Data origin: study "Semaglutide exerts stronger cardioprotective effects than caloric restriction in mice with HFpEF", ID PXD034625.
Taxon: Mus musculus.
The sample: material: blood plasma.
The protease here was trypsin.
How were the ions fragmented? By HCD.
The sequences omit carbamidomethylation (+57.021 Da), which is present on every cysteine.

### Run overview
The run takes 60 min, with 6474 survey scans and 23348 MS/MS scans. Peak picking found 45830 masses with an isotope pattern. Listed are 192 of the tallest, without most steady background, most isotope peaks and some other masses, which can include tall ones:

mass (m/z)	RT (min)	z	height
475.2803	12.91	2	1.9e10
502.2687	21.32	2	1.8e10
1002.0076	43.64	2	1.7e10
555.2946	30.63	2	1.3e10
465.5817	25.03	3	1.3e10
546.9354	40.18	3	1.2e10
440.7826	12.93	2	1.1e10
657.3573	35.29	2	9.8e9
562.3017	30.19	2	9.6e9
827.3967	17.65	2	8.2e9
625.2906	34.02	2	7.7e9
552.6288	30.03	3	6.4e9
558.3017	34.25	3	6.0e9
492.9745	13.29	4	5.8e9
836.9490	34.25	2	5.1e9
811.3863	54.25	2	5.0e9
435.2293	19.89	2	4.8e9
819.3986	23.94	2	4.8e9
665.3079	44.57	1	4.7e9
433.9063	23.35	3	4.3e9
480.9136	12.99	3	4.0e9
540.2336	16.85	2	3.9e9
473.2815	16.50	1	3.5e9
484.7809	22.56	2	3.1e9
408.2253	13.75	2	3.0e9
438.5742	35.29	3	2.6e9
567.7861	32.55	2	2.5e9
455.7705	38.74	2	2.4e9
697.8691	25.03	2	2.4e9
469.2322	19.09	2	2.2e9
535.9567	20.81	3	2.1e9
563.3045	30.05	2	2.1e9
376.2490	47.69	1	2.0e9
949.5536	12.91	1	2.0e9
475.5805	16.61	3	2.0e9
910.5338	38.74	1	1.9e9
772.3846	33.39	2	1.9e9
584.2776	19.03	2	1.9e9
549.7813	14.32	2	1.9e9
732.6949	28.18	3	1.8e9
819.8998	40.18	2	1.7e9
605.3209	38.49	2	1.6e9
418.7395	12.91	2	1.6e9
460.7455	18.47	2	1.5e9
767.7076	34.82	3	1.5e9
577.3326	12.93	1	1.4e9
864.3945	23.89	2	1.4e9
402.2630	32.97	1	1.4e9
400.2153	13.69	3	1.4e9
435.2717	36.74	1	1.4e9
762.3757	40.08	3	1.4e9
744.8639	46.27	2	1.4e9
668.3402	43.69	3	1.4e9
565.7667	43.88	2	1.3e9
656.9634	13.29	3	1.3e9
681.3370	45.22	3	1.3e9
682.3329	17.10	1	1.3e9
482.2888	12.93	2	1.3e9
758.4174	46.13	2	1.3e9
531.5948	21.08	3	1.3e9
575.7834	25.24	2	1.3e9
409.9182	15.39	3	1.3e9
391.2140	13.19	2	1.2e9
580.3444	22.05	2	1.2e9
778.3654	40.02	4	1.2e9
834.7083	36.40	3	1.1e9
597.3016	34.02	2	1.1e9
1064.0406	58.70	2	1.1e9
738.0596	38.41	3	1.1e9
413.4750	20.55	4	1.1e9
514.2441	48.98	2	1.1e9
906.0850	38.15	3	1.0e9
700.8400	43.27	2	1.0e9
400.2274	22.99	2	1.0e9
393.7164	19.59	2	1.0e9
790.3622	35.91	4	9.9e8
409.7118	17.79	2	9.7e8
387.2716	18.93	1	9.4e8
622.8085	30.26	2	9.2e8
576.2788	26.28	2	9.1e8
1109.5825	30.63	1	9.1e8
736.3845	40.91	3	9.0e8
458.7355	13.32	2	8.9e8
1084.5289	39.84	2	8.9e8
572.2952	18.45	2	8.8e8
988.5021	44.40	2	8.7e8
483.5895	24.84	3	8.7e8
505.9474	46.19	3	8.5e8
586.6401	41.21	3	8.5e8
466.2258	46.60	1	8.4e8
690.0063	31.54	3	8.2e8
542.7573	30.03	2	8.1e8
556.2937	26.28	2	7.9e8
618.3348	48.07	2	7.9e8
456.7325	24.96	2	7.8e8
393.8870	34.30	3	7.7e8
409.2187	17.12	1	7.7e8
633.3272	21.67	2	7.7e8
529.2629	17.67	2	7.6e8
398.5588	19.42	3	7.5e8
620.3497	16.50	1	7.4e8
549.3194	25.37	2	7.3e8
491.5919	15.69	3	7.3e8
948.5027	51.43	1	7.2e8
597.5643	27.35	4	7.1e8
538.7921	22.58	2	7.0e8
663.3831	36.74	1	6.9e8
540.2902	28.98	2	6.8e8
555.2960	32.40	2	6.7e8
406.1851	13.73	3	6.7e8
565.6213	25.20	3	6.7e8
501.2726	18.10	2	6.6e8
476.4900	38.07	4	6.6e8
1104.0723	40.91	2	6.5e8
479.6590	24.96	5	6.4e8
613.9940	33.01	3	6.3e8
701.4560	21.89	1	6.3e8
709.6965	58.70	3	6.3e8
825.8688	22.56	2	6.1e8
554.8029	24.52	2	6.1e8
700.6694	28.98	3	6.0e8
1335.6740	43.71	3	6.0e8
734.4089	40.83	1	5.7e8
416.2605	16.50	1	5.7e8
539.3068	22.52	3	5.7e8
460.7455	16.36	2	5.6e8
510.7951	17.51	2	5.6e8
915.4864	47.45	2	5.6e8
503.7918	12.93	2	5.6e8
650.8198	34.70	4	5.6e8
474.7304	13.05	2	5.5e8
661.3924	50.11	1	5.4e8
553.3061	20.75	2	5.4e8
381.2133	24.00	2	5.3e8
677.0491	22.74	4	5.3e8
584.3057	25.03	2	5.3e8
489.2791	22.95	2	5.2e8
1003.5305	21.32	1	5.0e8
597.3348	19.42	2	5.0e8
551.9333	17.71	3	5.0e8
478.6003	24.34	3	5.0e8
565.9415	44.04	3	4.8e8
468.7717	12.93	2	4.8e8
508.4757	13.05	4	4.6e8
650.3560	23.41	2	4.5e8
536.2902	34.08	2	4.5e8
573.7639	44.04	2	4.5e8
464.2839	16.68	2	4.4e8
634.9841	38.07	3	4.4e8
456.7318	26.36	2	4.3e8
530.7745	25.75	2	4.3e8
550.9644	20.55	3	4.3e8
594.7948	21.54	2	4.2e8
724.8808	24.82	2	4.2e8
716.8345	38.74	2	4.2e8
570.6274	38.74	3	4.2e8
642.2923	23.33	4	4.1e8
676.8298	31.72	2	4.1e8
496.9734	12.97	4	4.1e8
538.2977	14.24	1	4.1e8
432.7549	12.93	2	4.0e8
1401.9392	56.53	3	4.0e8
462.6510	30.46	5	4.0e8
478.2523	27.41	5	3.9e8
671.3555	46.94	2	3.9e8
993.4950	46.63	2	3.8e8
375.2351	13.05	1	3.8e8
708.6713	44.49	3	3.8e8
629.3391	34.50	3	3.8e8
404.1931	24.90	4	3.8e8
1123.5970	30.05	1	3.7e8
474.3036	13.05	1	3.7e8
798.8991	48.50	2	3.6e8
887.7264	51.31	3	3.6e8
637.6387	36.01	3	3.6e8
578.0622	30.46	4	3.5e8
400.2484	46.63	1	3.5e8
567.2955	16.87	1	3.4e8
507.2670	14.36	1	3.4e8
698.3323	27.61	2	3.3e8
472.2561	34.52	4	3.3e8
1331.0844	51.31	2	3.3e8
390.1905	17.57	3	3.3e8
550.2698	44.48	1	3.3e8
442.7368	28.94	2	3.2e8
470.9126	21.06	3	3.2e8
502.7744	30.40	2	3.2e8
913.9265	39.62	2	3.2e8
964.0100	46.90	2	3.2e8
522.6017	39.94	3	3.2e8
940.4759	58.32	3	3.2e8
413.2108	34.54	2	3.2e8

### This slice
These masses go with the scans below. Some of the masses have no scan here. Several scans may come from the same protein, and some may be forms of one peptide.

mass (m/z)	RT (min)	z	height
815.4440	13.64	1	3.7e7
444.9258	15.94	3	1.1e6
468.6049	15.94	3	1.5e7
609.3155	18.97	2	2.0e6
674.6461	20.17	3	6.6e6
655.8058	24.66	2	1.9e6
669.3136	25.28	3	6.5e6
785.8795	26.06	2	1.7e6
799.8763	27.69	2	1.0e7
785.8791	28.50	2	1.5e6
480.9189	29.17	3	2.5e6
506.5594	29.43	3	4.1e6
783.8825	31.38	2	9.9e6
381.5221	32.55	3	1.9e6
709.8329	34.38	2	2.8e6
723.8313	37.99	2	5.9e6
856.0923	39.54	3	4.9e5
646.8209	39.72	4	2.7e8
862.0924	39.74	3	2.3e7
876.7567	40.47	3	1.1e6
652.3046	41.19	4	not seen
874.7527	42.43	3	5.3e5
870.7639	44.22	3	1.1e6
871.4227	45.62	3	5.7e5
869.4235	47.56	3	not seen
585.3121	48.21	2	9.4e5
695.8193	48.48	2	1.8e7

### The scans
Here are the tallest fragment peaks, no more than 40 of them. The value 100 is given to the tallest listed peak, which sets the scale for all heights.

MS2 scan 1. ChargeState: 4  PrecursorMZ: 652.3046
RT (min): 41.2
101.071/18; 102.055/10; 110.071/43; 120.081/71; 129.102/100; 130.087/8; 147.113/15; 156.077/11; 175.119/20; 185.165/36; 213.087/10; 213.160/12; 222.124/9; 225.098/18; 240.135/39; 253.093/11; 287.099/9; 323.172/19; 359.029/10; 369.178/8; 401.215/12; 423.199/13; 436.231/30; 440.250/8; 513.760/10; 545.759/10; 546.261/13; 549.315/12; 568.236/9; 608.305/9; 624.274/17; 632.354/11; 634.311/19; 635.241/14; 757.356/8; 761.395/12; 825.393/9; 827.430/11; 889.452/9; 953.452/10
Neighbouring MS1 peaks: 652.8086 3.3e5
Peak identities: none
Match: not identified

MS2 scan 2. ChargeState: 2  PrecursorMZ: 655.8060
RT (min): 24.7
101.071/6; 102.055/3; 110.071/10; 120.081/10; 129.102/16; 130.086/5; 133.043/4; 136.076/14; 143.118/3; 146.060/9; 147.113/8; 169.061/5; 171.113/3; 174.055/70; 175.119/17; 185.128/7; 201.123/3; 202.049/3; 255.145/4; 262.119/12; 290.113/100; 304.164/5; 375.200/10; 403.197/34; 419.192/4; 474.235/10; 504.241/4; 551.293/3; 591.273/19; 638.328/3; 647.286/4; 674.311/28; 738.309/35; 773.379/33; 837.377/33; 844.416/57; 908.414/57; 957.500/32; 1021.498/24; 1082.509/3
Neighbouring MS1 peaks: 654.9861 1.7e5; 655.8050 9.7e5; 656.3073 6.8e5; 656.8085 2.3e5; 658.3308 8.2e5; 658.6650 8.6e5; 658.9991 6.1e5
Peak identities: y1 +R (175.12); y2 +E (304.16); y3 +A (375.20); y4 +E (504.24); y5 +S (591.27); y6 +M[Oxidation] (738.31); y7 +V (837.38); y7^2 (419.19); y8 +A (908.41); y9 +I (1021.50); b2 +AW[Dioxidation] (290.11); b3 +I (403.20); b4 +A (474.24); y6-CH4SO (674.31); y7-CH4SO (773.38); y8-CH4SO (844.42); y9-CH4SO (957.50); a2 (262.12); internal AV-CO (143.12); internal AV (171.11); internal IA (185.13); immonium E (102.06)
Match: AW[Dioxidation]IAVM[Oxidation]SEAER
Assignment confidence: highly likely, 90%
Source protein: Protein kinase C and casein kinase substrate in neurons protein 2 (Pacsin2, Q9WVE8)

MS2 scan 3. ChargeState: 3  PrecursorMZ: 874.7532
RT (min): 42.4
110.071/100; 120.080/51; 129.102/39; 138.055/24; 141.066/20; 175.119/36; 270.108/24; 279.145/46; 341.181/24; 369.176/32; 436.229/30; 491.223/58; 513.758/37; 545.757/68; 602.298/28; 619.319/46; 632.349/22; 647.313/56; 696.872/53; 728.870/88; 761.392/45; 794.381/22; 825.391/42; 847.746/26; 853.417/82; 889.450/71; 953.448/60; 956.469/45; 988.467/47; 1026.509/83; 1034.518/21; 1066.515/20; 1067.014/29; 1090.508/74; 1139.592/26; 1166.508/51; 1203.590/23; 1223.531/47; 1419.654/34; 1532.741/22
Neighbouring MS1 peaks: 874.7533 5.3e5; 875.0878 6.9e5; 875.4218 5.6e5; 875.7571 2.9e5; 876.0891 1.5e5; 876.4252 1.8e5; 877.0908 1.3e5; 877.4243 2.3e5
Peak identities: y1 +R (175.12); y4 +GGF (436.23); y7 +EM[Oxidation]I (825.39); y8 +Q (953.45); y9 +H (1090.51); y9^2 (545.76); y10 +I (1203.59); y10^2 (602.30); y13^2 +GPV (728.87); y17^2 (988.47); y19^2 +GV (1066.52); b4 (491.22); b6 +GV (647.31); b7 +F (794.38); b10 +QED (1166.51); b11 +G (1223.53); b13 +PV (1419.65); b14 +I (1532.74); y6-CH4SO (632.35); y7-CH4SO (761.39); y8-CH4SO (889.45); y9-CH4SO (1026.51); y9-CH4SO^2 (513.76); y10-CH4SO (1139.59); y13-CH4SO^2 (696.87); y17-CH4SO^2 (956.47); y19-CH4SO^2 (1034.52); b2-H2O^2 (120.08); a6 (619.32); precursor-CH4SO^3 (853.42); internal DGP (270.11); internal DGPV (369.18); immonium H (110.07); y19^2 iso1 (1067.01)
Match: QKPDGVFQEDGPVIHQEM[Oxidation]IGGFR with a sodium ion in place of a proton (+21.982 Da); the site is not settled
Assignment confidence: highly likely, 90%
Source protein: Complement C3 (C3, P01027)

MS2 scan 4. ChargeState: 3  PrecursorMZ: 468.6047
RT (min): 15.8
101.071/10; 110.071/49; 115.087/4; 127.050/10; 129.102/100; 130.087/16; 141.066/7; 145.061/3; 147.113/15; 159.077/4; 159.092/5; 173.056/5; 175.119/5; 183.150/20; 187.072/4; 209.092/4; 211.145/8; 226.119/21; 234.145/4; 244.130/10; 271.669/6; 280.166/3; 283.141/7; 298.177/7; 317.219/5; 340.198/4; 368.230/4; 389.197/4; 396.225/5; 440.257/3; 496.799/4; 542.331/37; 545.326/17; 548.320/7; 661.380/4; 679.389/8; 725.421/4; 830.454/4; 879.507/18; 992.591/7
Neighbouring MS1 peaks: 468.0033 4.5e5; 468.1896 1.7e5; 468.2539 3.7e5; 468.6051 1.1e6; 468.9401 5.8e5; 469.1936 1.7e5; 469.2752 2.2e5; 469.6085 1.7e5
Peak identities: y1 +K (147.11); y3 +GI (317.22); y5 +PQ (542.33); y5^2 (271.67); y6 +H (679.39); y6^2 (340.20); y8 +SI (879.51); y8^2 (440.26); y9 +L (992.59); y9^2 (496.80); y10^2 +P (545.33); b2 +AD (187.07); b7 (725.42); y1-H2O (129.10); y1-NH3 (130.09); a2 (159.08); internal PL-CO (183.15); internal PL (211.15); internal PQ (226.12); internal DK (244.13); internal PLS-H2O (280.17); internal PQG (283.14); internal PLS (298.18); internal PQGI (396.23); internal PLSIH (548.32); immonium Q (101.07); immonium H (110.07)
Match: ADKPLSIHPQGIK
Assignment confidence: almost certain, 99%
Source protein: Coagulation factor V (F5, O88783)

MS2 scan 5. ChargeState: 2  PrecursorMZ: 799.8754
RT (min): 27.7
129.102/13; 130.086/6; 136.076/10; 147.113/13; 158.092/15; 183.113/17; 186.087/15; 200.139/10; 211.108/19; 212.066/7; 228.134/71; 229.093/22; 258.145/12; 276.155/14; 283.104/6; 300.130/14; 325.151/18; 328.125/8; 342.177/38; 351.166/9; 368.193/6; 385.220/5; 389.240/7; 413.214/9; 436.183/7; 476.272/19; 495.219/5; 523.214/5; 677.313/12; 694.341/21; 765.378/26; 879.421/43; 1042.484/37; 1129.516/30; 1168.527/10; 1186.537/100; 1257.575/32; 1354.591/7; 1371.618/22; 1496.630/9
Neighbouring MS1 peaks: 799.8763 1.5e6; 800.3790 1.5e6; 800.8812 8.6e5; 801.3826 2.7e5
Peak identities: y1 +K (147.11); y2 +E (276.16); y3 +I (389.24); y4 +S (476.27); y5 +W[Dioxidation] (694.34); y6 +A (765.38); y7 +N (879.42); y8 +Y (1042.48); y9 +S (1129.52); y10 +G (1186.54); y11 +A (1257.58); y12 +N (1371.62); b2 +LN (228.13); b3 +N (342.18); b4 +A (413.21); y1-H2O (129.10); y1-NH3 (130.09); y2-H2O (258.15); y5-NH3 (677.31); y10-H2O (1168.53); y12-NH3 (1354.59); b2-NH3 (211.11); b3-NH3 (325.15); a2 (200.14); a4 (385.22); internal NA-CO (158.09); internal NA (186.09); internal NN (229.09); internal NNA (300.13); internal SYNA (436.18); immonium Y (136.08)
Match: LNNAGSYNAW[Dioxidation]SIEK
Assignment confidence: highly likely, 90%
Source protein: Coagulation factor V (F5, O88783)

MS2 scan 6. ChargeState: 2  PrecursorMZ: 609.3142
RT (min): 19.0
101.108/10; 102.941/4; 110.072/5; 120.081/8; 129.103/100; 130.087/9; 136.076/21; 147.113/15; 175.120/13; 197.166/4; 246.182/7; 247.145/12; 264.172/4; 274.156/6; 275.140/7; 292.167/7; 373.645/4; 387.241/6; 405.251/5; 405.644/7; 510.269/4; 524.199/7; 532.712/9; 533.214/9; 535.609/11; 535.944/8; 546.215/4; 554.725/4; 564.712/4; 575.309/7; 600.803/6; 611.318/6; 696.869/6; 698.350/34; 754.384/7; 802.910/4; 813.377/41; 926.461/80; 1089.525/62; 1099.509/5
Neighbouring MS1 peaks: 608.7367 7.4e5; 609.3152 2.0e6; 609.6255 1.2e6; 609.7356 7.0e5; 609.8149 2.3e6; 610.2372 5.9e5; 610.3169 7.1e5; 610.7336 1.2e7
Peak identities: y1 +R (175.12); y4 +FTS (510.27); y5 +T (611.32); y6 +S (698.35); y7 +D (813.38); y8 +L (926.46); y9 +Y (1089.53); b2 +KY (292.17); b3 +L (405.25); b2-H2O (274.16); b2-NH3 (275.14); b3-H2O (387.24); a1 (101.11); a2 (264.17); precursor-NH3^2 (600.80); immonium F (120.08); immonium Y (136.08)
Match: KYLDSTFTSR
Assignment confidence: almost certain, 99%
Source protein: Coagulation factor V (F5, O88783)

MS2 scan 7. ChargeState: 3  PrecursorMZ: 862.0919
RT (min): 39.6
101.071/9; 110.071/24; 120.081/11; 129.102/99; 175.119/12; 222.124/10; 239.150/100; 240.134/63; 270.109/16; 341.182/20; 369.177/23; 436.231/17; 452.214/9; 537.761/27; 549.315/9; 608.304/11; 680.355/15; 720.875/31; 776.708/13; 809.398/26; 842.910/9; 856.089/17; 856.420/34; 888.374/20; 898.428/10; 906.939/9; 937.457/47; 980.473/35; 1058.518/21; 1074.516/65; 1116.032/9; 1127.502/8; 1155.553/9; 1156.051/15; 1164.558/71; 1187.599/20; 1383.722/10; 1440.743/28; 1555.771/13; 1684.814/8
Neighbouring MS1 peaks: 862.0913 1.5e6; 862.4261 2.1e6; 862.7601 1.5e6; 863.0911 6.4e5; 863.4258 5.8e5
Peak identities: y1 +R (175.12); y4 +GGF (436.23); y5 +I (549.32); y6 +M (680.36); y7 +E (809.40); y8 +Q (937.46); y9 +H (1074.52); y9^2 (537.76); y10 +I (1187.60); y12 +PV (1383.72); y13 +G (1440.74); y13^2 (720.88); y14 +D (1555.77); y15 +E (1684.81); y15^2 (842.91); y16^2 +Q (906.94); y17^2 +F (980.47); y19^2 +GV (1058.52); y20^2 +D (1116.03); y21^2 +P (1164.56); y21^3 (776.71); y16-NH3^2 (898.43); y21-H2O^2 (1155.55); y21-NH3^2 (1156.05); b2-H2O (239.15); b2-NH3 (240.13); b2-H2O^2 (120.08); b4-NH3 (452.21); b6-NH3 (608.30); b10-NH3 (1127.50); a1 (101.07); precursor-H2O^3 (856.09); precursor-NH3^3 (856.42); internal PDG (270.11); internal KPD (341.18); internal PDGV (369.18); immonium H (110.07)
Match: QKPDGVFQEDGPVIHQEMIGGFR
Assignment confidence: almost certain, 99%
Source protein: Complement C3 (C3, P01027)

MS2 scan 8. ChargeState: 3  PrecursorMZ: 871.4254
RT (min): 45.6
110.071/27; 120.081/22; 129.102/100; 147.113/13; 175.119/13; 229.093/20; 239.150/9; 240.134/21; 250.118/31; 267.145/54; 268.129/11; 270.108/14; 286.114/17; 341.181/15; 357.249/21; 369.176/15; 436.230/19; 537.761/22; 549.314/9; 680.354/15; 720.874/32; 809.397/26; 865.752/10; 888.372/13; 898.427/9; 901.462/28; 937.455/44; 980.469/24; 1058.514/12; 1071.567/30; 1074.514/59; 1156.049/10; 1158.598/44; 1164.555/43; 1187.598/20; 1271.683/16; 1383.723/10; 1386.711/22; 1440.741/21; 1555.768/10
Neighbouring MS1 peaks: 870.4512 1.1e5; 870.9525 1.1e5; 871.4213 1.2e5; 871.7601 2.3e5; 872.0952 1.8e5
Relative to scan 7, this peptide measures about 28.00 Da heavier. The peaks in common include that scan's y10, y12, y13, y13^2, y14, y17^2, y19^2 and y21^2.
Peak identities: y1 +R (175.12); y4 +GGF (436.23); y5 +I (549.31); y6 +M (680.35); y7 +E (809.40); y8 +Q (937.46); y9 +H (1074.51); y9^2 (537.76); y10 +I (1187.60); y12 +PV (1383.72); y13 +G (1440.74); y13^2 (720.87); y14 +D (1555.77); y17^2 +FQE (980.47); y19^2 +GV (1058.51); y21^2 +PD (1164.56); y16-NH3^2 (898.43); y21-NH3^2 (1156.05); b2-H2O (267.15); b2-NH3 (268.13); precursor-NH3^3 (865.75); internal PDG (270.11); internal KPD (341.18); internal PDGV (369.18); immonium H (110.07); immonium F (120.08)
Match: [Formyl]-QKPDGVFQEDGPVIHQEMIGGFR
Assignment confidence: about even, 60%
Also possible: QK[Formyl]PDGVFQEDGPVIHQEMIGGFR - less likely, 25%
Positional isomers that this scan does not fully resolve.
Source protein: Complement C3 (C3, P01027)

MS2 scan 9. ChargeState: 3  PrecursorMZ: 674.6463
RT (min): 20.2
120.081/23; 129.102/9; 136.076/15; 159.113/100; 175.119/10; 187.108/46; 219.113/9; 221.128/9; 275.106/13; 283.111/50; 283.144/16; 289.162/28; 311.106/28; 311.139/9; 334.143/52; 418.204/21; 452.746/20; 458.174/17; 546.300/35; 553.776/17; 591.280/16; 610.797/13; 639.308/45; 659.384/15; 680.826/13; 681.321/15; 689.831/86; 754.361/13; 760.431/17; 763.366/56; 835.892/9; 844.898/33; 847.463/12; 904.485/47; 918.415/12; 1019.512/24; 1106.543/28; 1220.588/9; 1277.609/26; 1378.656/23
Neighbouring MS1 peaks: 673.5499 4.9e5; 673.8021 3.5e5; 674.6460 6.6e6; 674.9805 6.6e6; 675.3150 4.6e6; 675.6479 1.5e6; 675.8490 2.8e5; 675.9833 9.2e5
Peak identities: y1 +R (175.12); y2 +N (289.16); y3 +E (418.20); y4 +K (546.30); y5 +I (659.38); y6 +T (760.43); y7 +S (847.46); y8 +G (904.49); y8^2 (452.75); y9 +D (1019.51); y10 +S (1106.54); y10^2 (553.78); y11 +N (1220.59); y11^2 (610.80); y12 +G (1277.61); y12^2 (639.31); y13 +T (1378.66); y13^2 (689.83); y14^2 +F (763.37); y15^2 +Y (844.90); y16^2 +M[Oxidation] (918.42); b2 +SV (187.11); b3 +M[Oxidation] (334.14); y13-H2O^2 (680.83); y13-NH3^2 (681.32); y14-H2O^2 (754.36); y15-H2O^2 (835.89); a2 (159.11); internal M[Oxidation]Y-CO (283.11); internal YF-CO (283.14); internal M[Oxidation]Y (311.11); internal YF (311.14); internal M[Oxidation]YF (458.17); immonium F (120.08); immonium Y (136.08)
Match: SVM[Oxidation]YFTGNSDGSTIKENR
Assignment confidence: almost certain, 99%
Source protein: Coagulation factor V (F5, O88783)

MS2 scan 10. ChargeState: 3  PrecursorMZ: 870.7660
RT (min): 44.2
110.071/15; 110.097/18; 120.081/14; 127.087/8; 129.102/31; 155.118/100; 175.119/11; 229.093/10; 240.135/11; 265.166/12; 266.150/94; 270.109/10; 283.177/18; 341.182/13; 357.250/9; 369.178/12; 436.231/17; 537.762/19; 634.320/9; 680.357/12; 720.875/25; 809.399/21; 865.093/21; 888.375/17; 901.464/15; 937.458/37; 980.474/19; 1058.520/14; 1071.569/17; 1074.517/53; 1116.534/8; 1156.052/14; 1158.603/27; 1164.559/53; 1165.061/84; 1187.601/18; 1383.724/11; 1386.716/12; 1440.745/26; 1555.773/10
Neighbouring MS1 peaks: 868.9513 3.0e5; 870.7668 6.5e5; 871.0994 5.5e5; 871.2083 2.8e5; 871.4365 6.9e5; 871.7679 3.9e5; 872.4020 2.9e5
Against scan 7, this peptide measures about 26.02 Da heavier. Shared peaks include scan 7's y10, y12, y13, y13^2, y14, y17^2, y19^2 and y21^2.
Peak identities: y1 +R (175.12); y4 +GGF (436.23); y6 +MI (680.36); y7 +E (809.40); y8 +Q (937.46); y9 +H (1074.52); y9^2 (537.76); y10 +I (1187.60); y12 +PV (1383.72); y13 +G (1440.75); y13^2 (720.88); y14 +D (1555.77); y17^2 +FQE (980.47); y19^2 +GV (1058.52); y21^2 +PD (1164.56); b2 +[Delta:H(2)C(2)]-QK (283.18); b20^2 (1116.53); y21-NH3^2 (1156.05); b2-H2O (265.17); b2-NH3 (266.15); b6-NH3 (634.32); a1 (127.09); precursor-NH3^3 (865.09); internal PDG (270.11); internal KPD (341.18); internal PDGV (369.18); immonium H (110.07); immonium F (120.08); y21^2 iso1 (1165.06)
Match: [Delta:H(2)C(2)]-QKPDGVFQEDGPVIHQEMIGGFR
Assignment confidence: more likely than not, 75%
Source protein: Complement C3 (C3, P01027), if the peptide is right

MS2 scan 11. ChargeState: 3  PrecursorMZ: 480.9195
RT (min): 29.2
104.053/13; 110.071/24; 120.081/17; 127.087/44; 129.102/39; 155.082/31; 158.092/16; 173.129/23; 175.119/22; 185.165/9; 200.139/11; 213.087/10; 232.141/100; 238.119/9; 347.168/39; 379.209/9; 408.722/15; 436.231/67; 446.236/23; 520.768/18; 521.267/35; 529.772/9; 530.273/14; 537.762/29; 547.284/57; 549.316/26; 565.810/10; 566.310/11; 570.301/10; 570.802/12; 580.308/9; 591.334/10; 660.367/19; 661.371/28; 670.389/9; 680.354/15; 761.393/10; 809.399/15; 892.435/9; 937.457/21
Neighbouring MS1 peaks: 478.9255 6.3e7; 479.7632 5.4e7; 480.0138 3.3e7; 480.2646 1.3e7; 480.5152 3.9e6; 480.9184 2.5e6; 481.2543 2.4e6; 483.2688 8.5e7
Compared with scan 7, this peptide measures about 1143.52 Da lighter. Recurring here: scan 7's y1, y4, y5, y6, y7, y8 and y9^2.
Peak identities: y1 +R (175.12); y3 +GF (379.21); y4 +G (436.23); y5 +I (549.32); y6 +M (680.35); y7 +E (809.40); y8 +Q (937.46); y9^2 +H (537.76); b2 +GP (155.08); b7 (761.39); b8 +M (892.44); y1-NH3 (158.09); a2 (127.09); immonium M (104.05); immonium H (110.07); immonium F (120.08)
Match: GPVIHQEMIGGFR
Assignment confidence: almost certain, 99%
Source protein: Complement C3 (C3, P01027)

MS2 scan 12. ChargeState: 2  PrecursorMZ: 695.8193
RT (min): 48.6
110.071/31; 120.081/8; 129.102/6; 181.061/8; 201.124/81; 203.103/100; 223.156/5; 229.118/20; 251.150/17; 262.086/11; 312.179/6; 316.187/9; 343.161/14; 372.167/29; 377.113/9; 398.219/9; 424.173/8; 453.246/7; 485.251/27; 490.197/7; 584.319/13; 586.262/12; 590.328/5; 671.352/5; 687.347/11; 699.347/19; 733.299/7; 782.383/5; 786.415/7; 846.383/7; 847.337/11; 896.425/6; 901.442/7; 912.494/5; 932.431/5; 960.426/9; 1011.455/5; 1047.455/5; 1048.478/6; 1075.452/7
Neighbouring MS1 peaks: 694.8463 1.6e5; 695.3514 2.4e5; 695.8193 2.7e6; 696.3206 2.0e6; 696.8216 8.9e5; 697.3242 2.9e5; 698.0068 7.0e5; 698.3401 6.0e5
Peak identities: y2 +PS (203.10); y3 +L (316.19); y4 +H (453.25); y6 +SF (687.35); y7 +V (786.42); y8 +D (901.44); y9 +M[Oxidation] (1048.48); b2 +DL (229.12); b3 +N (343.16); b4 +M[Oxidation] (490.20); b9 (1075.45); b9-CH4SO (1011.46); b10-NH3^2 (586.26); a2 (201.12); a9 (1047.46); internal HL-CO (223.16); internal HL (251.15); internal NM[Oxidation] (262.09); internal SFH (372.17); internal NM[Oxidation]D (377.11); internal FHL (398.22); internal SFHL (485.25); immonium H (110.07); immonium F (120.08)
Match: DLNM[Oxidation]DVSFHLPS
Assignment confidence: almost certain, 99%
Source protein: Complement C3 (C3, P01027)

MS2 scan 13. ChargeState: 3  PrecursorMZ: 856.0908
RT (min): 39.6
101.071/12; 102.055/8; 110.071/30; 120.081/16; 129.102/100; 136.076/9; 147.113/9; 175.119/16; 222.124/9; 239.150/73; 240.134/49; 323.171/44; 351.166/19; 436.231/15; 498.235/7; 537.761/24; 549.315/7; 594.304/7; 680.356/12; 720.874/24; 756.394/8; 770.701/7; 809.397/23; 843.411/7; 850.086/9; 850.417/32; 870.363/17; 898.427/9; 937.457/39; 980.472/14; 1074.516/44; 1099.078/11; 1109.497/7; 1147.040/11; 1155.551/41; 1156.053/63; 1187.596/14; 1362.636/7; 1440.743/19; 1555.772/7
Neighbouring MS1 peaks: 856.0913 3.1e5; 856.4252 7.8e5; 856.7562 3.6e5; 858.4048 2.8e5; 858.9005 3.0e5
Relative to scan 7, the neutral mass is about 18.00 Da lighter. The peaks in common include that scan's y8, y9, y9^2, y10, y13, y13^2, y14 and y17^2. Shifted by that mass, divided by the ion's charge: that scan's y21^2 to 1155.55, y21^3 to 770.70.
Peak identities: y1 +R (175.12); y4 +GGF (436.23); y5 +I (549.32); y6 +M (680.36); y7 +E (809.40); y8 +Q (937.46); y9 +H (1074.52); y9^2 (537.76); y10 +I (1187.60); y10^2 (594.30); y13 +GPV (1440.74); y13^2 (720.87); y14 +D (1555.77); y17^2 +FQE (980.47); y21^2 (1155.55); y21^3 (770.70); y16-NH3^2 (898.43); y21-NH3^2 (1147.04); b2-H2O (239.15); b2-NH3 (240.13); b2-H2O^2 (120.08); b10-NH3 (1109.50); b13-NH3 (1362.64); a1 (101.07); precursor-H2O^3 (850.09); precursor-NH3^3 (850.42); internal KPD[Dehydrated] (323.17); internal PD[Dehydrated]GV (351.17); internal PD[Dehydrated]GVF (498.24); immonium E (102.06); immonium H (110.07); y21^2 iso1 (1156.05)
Match: QKPD[Dehydrated]GVFQEDGPVIHQEMIGGFR
Assignment confidence: more likely than not, 80%
Source protein: Complement C3 (C3, P01027), if the peptide is right

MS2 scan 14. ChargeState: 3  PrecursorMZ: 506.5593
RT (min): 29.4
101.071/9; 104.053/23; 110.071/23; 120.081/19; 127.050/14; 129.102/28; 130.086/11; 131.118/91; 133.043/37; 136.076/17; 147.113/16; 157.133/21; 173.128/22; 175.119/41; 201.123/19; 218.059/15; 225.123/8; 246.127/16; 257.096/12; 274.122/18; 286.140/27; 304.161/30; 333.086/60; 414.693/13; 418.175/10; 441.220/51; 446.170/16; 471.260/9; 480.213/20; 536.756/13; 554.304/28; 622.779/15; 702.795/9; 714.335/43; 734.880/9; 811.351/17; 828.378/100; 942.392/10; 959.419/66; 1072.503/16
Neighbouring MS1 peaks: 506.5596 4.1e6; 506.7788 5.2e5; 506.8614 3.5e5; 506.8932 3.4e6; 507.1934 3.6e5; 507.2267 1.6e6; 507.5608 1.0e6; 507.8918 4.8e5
Peak identities: y1 +R (175.12); y2 +E (304.16); y3 +H (441.22); y4 +L (554.30); y5 +C (714.34); y6 +N (828.38); y6^2 (414.69); y7 +M (959.42); y7^2 (480.21); y8 +L (1072.50); y8^2 (536.76); y10^2 +GD (622.78); y11^2 +C (702.80); b2 +LC (274.12); b4 +GD (446.17); y6-NH3 (811.35); y7-NH3 (942.39); a2 (246.13); a4 (418.18); internal CG (218.06); internal GDL (286.14); internal CGD (333.09); immonium M (104.05); immonium H (110.07); immonium C(cam) (133.04)
Match: LCGDLMNCLHER
Assignment confidence: almost certain, 99%
Source protein: Protein kinase C and casein kinase substrate in neurons protein 2 (Pacsin2, Q9WVE8)

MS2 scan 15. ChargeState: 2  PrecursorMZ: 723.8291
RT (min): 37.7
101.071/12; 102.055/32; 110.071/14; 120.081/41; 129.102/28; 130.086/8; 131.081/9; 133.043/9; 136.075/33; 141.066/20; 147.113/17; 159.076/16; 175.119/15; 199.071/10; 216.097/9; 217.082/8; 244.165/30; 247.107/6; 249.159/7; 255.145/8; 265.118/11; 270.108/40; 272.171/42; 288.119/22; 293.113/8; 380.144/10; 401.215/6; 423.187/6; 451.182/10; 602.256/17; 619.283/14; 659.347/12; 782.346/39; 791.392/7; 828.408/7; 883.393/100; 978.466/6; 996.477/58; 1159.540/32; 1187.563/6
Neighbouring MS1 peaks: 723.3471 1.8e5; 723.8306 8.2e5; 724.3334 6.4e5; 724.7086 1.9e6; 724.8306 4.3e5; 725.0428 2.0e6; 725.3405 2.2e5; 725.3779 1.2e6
Peak identities: y1 +R (175.12); y2 +P (272.17); y3 +E (401.22); y4 +W[Dioxidation] (619.28); y5 +Y (782.35); y6 +T (883.39); y7 +L (996.48); y8 +Y (1159.54); b2 +AS (159.08); b3 +E (288.12); b4 +Y (451.18); y2-NH3 (255.15); y4-NH3 (602.26); y7-H2O (978.47); b2-H2O (141.07); b3-H2O (270.11); a2 (131.08); a4 (423.19); internal SE-H2O (199.07); internal SE (217.08); internal TY-H2O (247.11); internal TY (265.12); internal EY (293.11); internal SEY (380.14); immonium E (102.06); immonium Y (136.08)
Match: ASEYLTYW[Dioxidation]EPR
Assignment confidence: highly likely, 90%
Source protein: Coagulation factor V (F5, O88783)

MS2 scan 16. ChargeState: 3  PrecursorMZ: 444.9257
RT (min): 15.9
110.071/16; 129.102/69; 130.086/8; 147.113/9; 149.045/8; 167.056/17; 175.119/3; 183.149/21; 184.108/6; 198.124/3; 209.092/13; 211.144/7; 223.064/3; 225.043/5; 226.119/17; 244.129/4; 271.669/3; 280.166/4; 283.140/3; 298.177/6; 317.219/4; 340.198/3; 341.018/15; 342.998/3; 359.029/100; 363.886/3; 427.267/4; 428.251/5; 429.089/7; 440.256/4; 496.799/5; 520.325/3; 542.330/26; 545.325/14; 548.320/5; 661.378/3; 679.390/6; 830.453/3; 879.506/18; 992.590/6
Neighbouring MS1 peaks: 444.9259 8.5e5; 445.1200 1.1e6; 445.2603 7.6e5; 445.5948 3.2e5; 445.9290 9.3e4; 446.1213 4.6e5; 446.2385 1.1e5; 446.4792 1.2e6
Relative to scan 4, the neutral mass is about 71.04 Da lighter. The two peak together, so the shorter may have broken off the longer in the ion source. Recurring here: scan 4's y5^2, y6, y6^2, y8, y8^2, y9, y9^2 and y10^2.
Peak identities: y1 +K (147.11); y3 +GI (317.22); y5 +PQ (542.33); y5^2 (271.67); y6 +H (679.39); y6^2 (340.20); y8 +SI (879.51); y8^2 (440.26); y9 +L (992.59); y9^2 (496.80); y10^2 +P (545.33); y10^3 (363.89); b2 +DK (244.13); y1-H2O (129.10); y1-NH3 (130.09); y4-H2O (427.27); y4-NH3 (428.25); b2-H2O (226.12); internal PLS-H2O (280.17); internal PQG (283.14); internal PLS (298.18); internal PLSIH (548.32); immonium H (110.07)
Match: DKPLSIHPQGIK
Assignment confidence: almost certain, 99%
Source protein: Coagulation factor V (F5, O88783)

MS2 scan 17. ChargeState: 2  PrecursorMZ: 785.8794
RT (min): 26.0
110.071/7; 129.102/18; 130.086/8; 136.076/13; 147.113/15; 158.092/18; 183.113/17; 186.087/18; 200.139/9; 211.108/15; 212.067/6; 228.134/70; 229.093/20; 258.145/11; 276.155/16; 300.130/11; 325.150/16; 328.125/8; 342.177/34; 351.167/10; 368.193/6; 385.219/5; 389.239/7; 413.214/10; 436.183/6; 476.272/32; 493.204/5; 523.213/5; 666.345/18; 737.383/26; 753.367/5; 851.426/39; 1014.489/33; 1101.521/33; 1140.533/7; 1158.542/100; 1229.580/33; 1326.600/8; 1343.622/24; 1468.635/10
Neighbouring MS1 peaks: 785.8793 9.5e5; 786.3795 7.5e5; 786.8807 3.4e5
Relative to scan 5, the neutral mass is about 27.99 Da lighter. Recurring here: scan 5's b2, b3, b4, y1, y2, y3 and y4. Moved by the same mass: that scan's y5 to 666.35, y6 to 737.38, y7 to 851.43, y8 to 1014.49, y9 to 1101.52.
Peak identities: y1 +K (147.11); y2 +E (276.16); y3 +I (389.24); y4 +S (476.27); y5 +W[Trp->Kynurenin] (666.35); y6 +A (737.38); y7 +N (851.43); y8 +Y (1014.49); y9 +S (1101.52); y10 +G (1158.54); y11 +A (1229.58); y12 +N (1343.62); b2 +LN (228.13); b3 +N (342.18); b4 +A (413.21); y1-H2O (129.10); y1-NH3 (130.09); y2-H2O (258.15); y10-H2O (1140.53); y12-NH3 (1326.60); b2-NH3 (211.11); b3-NH3 (325.15); a2 (200.14); a4 (385.22); internal NA-CO (158.09); internal NA (186.09); internal NN (229.09); internal NNA (300.13); internal SYNA (436.18); immonium Y (136.08)
Match: LNNAGSYNAW[Trp->Kynurenin]SIEK
Assignment confidence: highly likely, 90%
Source protein: Coagulation factor V (F5, O88783)

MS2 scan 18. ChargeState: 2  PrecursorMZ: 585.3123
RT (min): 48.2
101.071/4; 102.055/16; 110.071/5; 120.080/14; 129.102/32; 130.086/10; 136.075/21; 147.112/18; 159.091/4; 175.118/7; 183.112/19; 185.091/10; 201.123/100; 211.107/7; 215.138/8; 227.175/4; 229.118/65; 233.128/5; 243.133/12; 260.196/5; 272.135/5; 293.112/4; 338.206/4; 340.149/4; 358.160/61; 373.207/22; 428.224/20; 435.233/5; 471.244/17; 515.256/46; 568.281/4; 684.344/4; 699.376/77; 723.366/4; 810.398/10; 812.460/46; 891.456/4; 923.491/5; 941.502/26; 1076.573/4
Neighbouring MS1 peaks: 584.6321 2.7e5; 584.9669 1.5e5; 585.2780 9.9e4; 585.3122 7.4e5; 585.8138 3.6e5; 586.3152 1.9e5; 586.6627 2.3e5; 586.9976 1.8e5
Peak identities: y1 +R (175.12); y2 +D[Dehydrated] (272.14); y4 +GV (428.22); y5 +S (515.26); y7 +LA (699.38); y8 +L (812.46); y9 +E (941.50); b2 +DL (229.12); b3 +E (358.16); b4 +L (471.24); y6-H2O (568.28); y9-H2O (923.49); b2-H2O (211.11); b3-H2O (340.15); a2 (201.12); internal LE-CO (215.14); internal LL (227.18); internal LE (243.13); immonium E (102.06)
Match: DLELLASGVD[Dehydrated]R
Assignment confidence: highly likely, 90%
Source protein: Complement C3 (C3, P01027)

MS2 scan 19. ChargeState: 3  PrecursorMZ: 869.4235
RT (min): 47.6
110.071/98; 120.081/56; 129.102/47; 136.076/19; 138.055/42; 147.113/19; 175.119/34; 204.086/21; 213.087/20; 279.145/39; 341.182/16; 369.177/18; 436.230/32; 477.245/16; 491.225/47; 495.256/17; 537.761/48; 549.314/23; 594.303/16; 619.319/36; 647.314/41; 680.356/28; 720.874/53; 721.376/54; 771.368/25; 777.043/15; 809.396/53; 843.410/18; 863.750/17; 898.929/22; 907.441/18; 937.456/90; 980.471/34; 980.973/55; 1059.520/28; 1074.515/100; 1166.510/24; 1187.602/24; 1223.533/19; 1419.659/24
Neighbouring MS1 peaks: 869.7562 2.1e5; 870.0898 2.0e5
Compared with scan 3, the neutral mass is about 15.99 Da lighter. The peaks in common include scan 3's b4, b6, b10, b11, b13, y1 and y4. Moved by the same mass, divided by the ion's charge: scan 3's y7 to 809.40, y8 to 937.46, y9 to 1074.52, y9^2 to 537.76, y10 to 1187.60.
Peak identities: y1 +R (175.12); y4 +GGF (436.23); y5 +I (549.31); y6 +M (680.36); y7 +E (809.40); y8 +Q (937.46); y9 +H (1074.52); y9^2 (537.76); y10 +I (1187.60); y10^2 (594.30); y13^2 +GPV (720.87); y17^2 (980.47); b4 (491.23); b6 +GV (647.31); b10 (1166.51); b11 +G (1223.53); b13 +PV (1419.66); b2-H2O^2 (120.08); a6 (619.32); precursor-NH3^3 (863.75); internal DGPV (369.18); immonium H (110.07); y13^2 iso1 (721.38); y17^2 iso1 (980.97)
Match: QKPDGVFQEDGPVIHQEMIGGFR with a sodium ion in place of a proton (+21.982 Da) (unlocalised)
Assignment confidence: highly likely, 90%
Source protein: Complement C3 (C3, P01027)

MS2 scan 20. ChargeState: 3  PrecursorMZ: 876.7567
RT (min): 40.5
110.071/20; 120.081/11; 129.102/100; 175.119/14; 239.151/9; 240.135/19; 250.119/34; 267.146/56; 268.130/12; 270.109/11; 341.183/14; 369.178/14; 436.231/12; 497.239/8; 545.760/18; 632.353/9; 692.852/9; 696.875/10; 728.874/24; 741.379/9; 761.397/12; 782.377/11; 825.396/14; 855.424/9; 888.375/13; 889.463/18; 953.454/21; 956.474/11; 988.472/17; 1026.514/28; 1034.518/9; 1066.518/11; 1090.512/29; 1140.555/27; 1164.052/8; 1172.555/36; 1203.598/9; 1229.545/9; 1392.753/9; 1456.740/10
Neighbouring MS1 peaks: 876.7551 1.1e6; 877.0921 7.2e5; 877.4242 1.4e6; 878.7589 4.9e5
Against scan 3, the neutral mass is about 6.01 Da heavier. Shared peaks include that scan's y7, y8, y9, y9^2, y10, y13^2, y17^2 and y19^2. Moved by the same mass: scan 3's b4 to 497.24, b11 to 1229.55.
Peak identities: y1 +R (175.12); y4 +GGF (436.23); y7 +EM[Oxidation]I (825.40); y8 +Q (953.45); y9 +H (1090.51); y9^2 (545.76); y10 +I (1203.60); y13 +GPV (1456.74); y13^2 (728.87); y17^2 (988.47); y19^2 +GV (1066.52); y21^2 +PD (1172.56); b4 (497.24); b11 (1229.55); y6-CH4SO (632.35); y7-CH4SO (761.40); y9-CH4SO (1026.51); y13-CH4SO^2 (696.88); y17-CH4SO^2 (956.47); y19-CH4SO^2 (1034.52); y21-CH4SO^2 (1140.56); y21-NH3^2 (1164.05); b2-H2O (267.15); b2-NH3 (268.13); precursor-CH4SO^3 (855.42); internal PDG (270.11); internal KPD (341.18); internal PDGV (369.18); immonium H (110.07); immonium F (120.08)
Match: [Formyl]-QKPDGVFQEDGPVIHQEM[Oxidation]IGGFR
Assignment confidence: highly likely, 85%
Source protein: Complement C3 (C3, P01027)

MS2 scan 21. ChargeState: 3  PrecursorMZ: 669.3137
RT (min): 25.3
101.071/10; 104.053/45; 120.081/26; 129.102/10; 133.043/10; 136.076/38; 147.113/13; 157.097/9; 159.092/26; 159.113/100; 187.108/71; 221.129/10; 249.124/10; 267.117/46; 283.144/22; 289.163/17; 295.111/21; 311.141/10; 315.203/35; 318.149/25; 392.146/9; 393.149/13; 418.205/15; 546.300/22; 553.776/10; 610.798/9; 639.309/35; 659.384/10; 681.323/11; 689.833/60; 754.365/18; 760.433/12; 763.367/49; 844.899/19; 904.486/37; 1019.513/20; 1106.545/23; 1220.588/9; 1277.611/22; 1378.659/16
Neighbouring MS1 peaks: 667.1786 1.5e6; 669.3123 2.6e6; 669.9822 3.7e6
Relative to scan 9, the neutral mass is about 16.00 Da lighter. Shared peaks include that scan's y11, y11^2, y12, y12^2, y13, y13^2, y14^2 and y15^2. Moved by the same mass: scan 9's b3 to 318.15.
Peak identities: y2 +NR (289.16); y3 +E (418.21); y4 +K (546.30); y5 +I (659.38); y6 +T (760.43); y8 +GS (904.49); y9 +D (1019.51); y10 +S (1106.55); y10^2 (553.78); y11 +N (1220.59); y11^2 (610.80); y12 +G (1277.61); y12^2 (639.31); y13 +T (1378.66); y13^2 (689.83); y14^2 +F (763.37); y15^2 +Y (844.90); b2 +SV (187.11); b3 +M (318.15); y13-NH3^2 (681.32); y14-H2O^2 (754.37); a2 (159.11); internal FT-CO (221.13); internal FT (249.12); internal MY-CO (267.12); internal YF-CO (283.14); internal MY (295.11); internal YF (311.14); immonium M (104.05); immonium F (120.08); immonium Y (136.08)
Match: SVMYFTGNSDGSTIKENR
Assignment confidence: almost certain, 99%
Source protein: Coagulation factor V (F5, O88783)

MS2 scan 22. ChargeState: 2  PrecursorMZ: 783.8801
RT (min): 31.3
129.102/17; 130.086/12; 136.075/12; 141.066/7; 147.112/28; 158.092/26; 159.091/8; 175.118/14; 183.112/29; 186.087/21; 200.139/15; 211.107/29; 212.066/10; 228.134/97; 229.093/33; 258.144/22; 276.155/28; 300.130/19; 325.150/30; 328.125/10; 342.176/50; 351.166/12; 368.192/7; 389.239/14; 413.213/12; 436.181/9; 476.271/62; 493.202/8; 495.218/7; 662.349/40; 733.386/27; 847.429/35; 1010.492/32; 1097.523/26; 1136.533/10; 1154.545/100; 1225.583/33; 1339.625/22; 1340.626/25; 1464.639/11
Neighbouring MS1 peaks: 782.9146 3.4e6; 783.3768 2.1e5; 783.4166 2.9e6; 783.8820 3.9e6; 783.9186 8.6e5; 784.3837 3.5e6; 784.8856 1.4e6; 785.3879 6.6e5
Against scan 17, this peptide measures about 4.00 Da lighter. Recurring here: that scan's b2, b3, b4, y1, y2, y3 and y4. Moved by the same mass: that scan's y5 to 662.35, y6 to 733.39, y7 to 847.43, y8 to 1010.49, y9 to 1097.52.
Peak identities: y1 +K (147.11); y2 +E (276.16); y3 +I (389.24); y4 +S (476.27); y5 +W (662.35); y6 +A (733.39); y7 +N (847.43); y8 +Y (1010.49); y9 +S (1097.52); y10 +G (1154.55); y11 +A (1225.58); y12 +N (1339.63); b2 +LN (228.13); b3 +N (342.18); b4 +A (413.21); y1-H2O (129.10); y1-NH3 (130.09); y2-H2O (258.14); y10-H2O (1136.53); b2-NH3 (211.11); b3-NH3 (325.15); a2 (200.14); internal NA-CO (158.09); internal NA (186.09); internal NN (229.09); internal NNA (300.13); internal SYNA (436.18); immonium Y (136.08); immonium W (159.09); y12 iso1 (1340.63)
Match: LNNAGSYNAWSIEK
Assignment confidence: almost certain, 99%
Source protein: Coagulation factor V (F5, O88783)

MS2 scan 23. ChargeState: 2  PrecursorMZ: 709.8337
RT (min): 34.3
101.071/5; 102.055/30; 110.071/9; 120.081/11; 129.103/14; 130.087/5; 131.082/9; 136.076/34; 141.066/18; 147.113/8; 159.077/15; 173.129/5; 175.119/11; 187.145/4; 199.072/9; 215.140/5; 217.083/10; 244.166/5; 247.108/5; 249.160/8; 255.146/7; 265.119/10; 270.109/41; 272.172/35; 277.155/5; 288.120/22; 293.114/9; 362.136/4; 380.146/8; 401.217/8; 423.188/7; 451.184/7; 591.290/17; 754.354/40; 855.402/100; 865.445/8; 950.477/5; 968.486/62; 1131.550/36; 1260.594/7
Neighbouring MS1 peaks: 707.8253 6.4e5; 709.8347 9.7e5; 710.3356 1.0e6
Relative to scan 15, the neutral mass is about 27.99 Da lighter. Shared peaks include that scan's b2, b3, b4, y1, y2 and y3. Moved by the same mass: that scan's y4 to 591.29, y5 to 754.35, y6 to 855.40, y7 to 968.49, y8 to 1131.55.
Peak identities: y1 +R (175.12); y2 +P (272.17); y3 +E (401.22); y4 +W[Trp->Kynurenin] (591.29); y5 +Y (754.35); y6 +T (855.40); y7 +L (968.49); y8 +Y (1131.55); y9 +E (1260.59); b2 +AS (159.08); b3 +E (288.12); b4 +Y (451.18); y2-NH3 (255.15); y7-H2O (950.48); b2-H2O (141.07); b3-H2O (270.11); a2 (131.08); a4 (423.19); internal LT-CO (187.15); internal SE-H2O (199.07); internal LT (215.14); internal SE (217.08); internal TY-H2O (247.11); internal YL-CO (249.16); internal TY (265.12); internal YL (277.16); internal EY (293.11); internal SEY-H2O (362.14); internal SEY (380.15); immonium E (102.06); immonium Y (136.08)
Match: ASEYLTYW[Trp->Kynurenin]EPR
Assignment confidence: highly likely, 90%
Source protein: Coagulation factor V (F5, O88783)

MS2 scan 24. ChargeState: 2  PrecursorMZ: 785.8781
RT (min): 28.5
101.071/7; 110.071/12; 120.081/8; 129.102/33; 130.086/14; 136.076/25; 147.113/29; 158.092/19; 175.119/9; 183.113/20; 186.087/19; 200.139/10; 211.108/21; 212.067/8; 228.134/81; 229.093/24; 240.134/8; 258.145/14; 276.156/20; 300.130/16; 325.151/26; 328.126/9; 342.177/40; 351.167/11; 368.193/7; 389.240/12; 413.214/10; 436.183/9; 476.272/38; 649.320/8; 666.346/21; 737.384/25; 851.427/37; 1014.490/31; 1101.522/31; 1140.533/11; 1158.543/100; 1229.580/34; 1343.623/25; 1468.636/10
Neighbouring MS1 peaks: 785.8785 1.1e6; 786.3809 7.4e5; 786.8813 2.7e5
The same precursor as scan 17, but 2 min later. The peaks in common include that scan's y5, y6, y7, y8, y9, y10, y11 and y12.
Peak identities: y1 +K (147.11); y2 +E (276.16); y3 +I (389.24); y4 +S (476.27); y5 +W[Trp->Kynurenin] (666.35); y6 +A (737.38); y7 +N (851.43); y8 +Y (1014.49); y9 +S (1101.52); y10 +G (1158.54); y11 +A (1229.58); y12 +N (1343.62); b2 +LN (228.13); b3 +N (342.18); b4 +A (413.21); y1-H2O (129.10); y1-NH3 (130.09); y2-H2O (258.15); y5-NH3 (649.32); y10-H2O (1140.53); b2-NH3 (211.11); b3-NH3 (325.15); a2 (200.14); internal NA-CO (158.09); internal NA (186.09); internal NN (229.09); internal NNA (300.13); internal SYNA (436.18); immonium Y (136.08)
Match: LNNAGSYNAW[Trp->Kynurenin]SIEK
Assignment confidence: highly likely, 90%
Source protein: Coagulation factor V (F5, O88783)

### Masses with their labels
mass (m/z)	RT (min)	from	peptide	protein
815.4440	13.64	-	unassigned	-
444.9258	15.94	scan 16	DKPLSIHPQGIK	F5
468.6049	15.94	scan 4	ADKPLSIHPQGIK	F5
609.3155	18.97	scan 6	KYLDSTFTSR	F5
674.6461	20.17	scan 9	SVM[Oxidation]YFTGNSDGSTIKENR	F5
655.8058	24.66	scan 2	AW[Dioxidation]IAVM[Oxidation]SEAER	Pacsin2
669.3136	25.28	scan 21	SVMYFTGNSDGSTIKENR	F5
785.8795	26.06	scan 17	LNNAGSYNAW[Trp->Kynurenin]SIEK	F5
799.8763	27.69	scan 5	LNNAGSYNAW[Dioxidation]SIEK	F5
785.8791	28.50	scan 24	LNNAGSYNAW[Trp->Kynurenin]SIEK	F5
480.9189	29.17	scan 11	GPVIHQEMIGGFR	C3
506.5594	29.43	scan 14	LCGDLMNCLHER	Pacsin2
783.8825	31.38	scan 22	LNNAGSYNAWSIEK	F5
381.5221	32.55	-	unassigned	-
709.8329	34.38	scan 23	ASEYLTYW[Trp->Kynurenin]EPR	F5
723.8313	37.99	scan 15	ASEYLTYW[Dioxidation]EPR	F5
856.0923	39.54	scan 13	QKPD[Dehydrated]GVFQEDGPVIHQEMIGGFR (uncertain)	C3, if the peptide is right
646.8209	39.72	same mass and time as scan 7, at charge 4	QKPDGVFQEDGPVIHQEMIGGFR	C3
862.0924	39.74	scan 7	QKPDGVFQEDGPVIHQEMIGGFR	C3
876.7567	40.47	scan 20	[Formyl]-QKPDGVFQEDGPVIHQEM[Oxidation]IGGFR	C3
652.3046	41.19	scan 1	unassigned	-
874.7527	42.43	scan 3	QKPDGVFQEDGPVIHQEM[Oxidation]IGGFR and a sodium ion in place of a proton (+21.982 Da), position not fixed by the fragments	C3
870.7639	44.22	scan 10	[Delta:H(2)C(2)]-QKPDGVFQEDGPVIHQEMIGGFR (uncertain)	C3, if the peptide is right
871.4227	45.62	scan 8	[Formyl]-QKPDGVFQEDGPVIHQEMIGGFR (site uncertain)	C3
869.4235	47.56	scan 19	QKPDGVFQEDGPVIHQEMIGGFR with a sodium ion in place of a proton (+21.982 Da); the site is not settled	C3
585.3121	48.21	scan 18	DLELLASGVD[Dehydrated]R	C3
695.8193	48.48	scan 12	DLNM[Oxidation]DVSFHLPS	C3

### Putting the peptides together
- Scans 2 and 14: 2 peptides of Protein kinase C and casein kinase substrate in neurons protein 2 (Pacsin2, Q9WVE8). These scans cover residues 37-48 and 82-92 of its 486 residues.
- Scans 3, 7, 8, 11, 12, 18, 19 and 20: 4 peptides of Complement C3 (C3, P01027). These scans cover residues 1112-1134, 1291-1302 and 1417-1427 of its 1663 residues. Scans 10 and 13 may belong here too.
- Scans 4, 5, 6, 9, 15, 16, 17, 21, 22, 23 and 24: 6 peptides of Coagulation factor V (F5, O88783). These scans cover residues 105-117, 1582-1591, 1884-1894, 1898-1911 and 1973-1990 of its 2183 residues.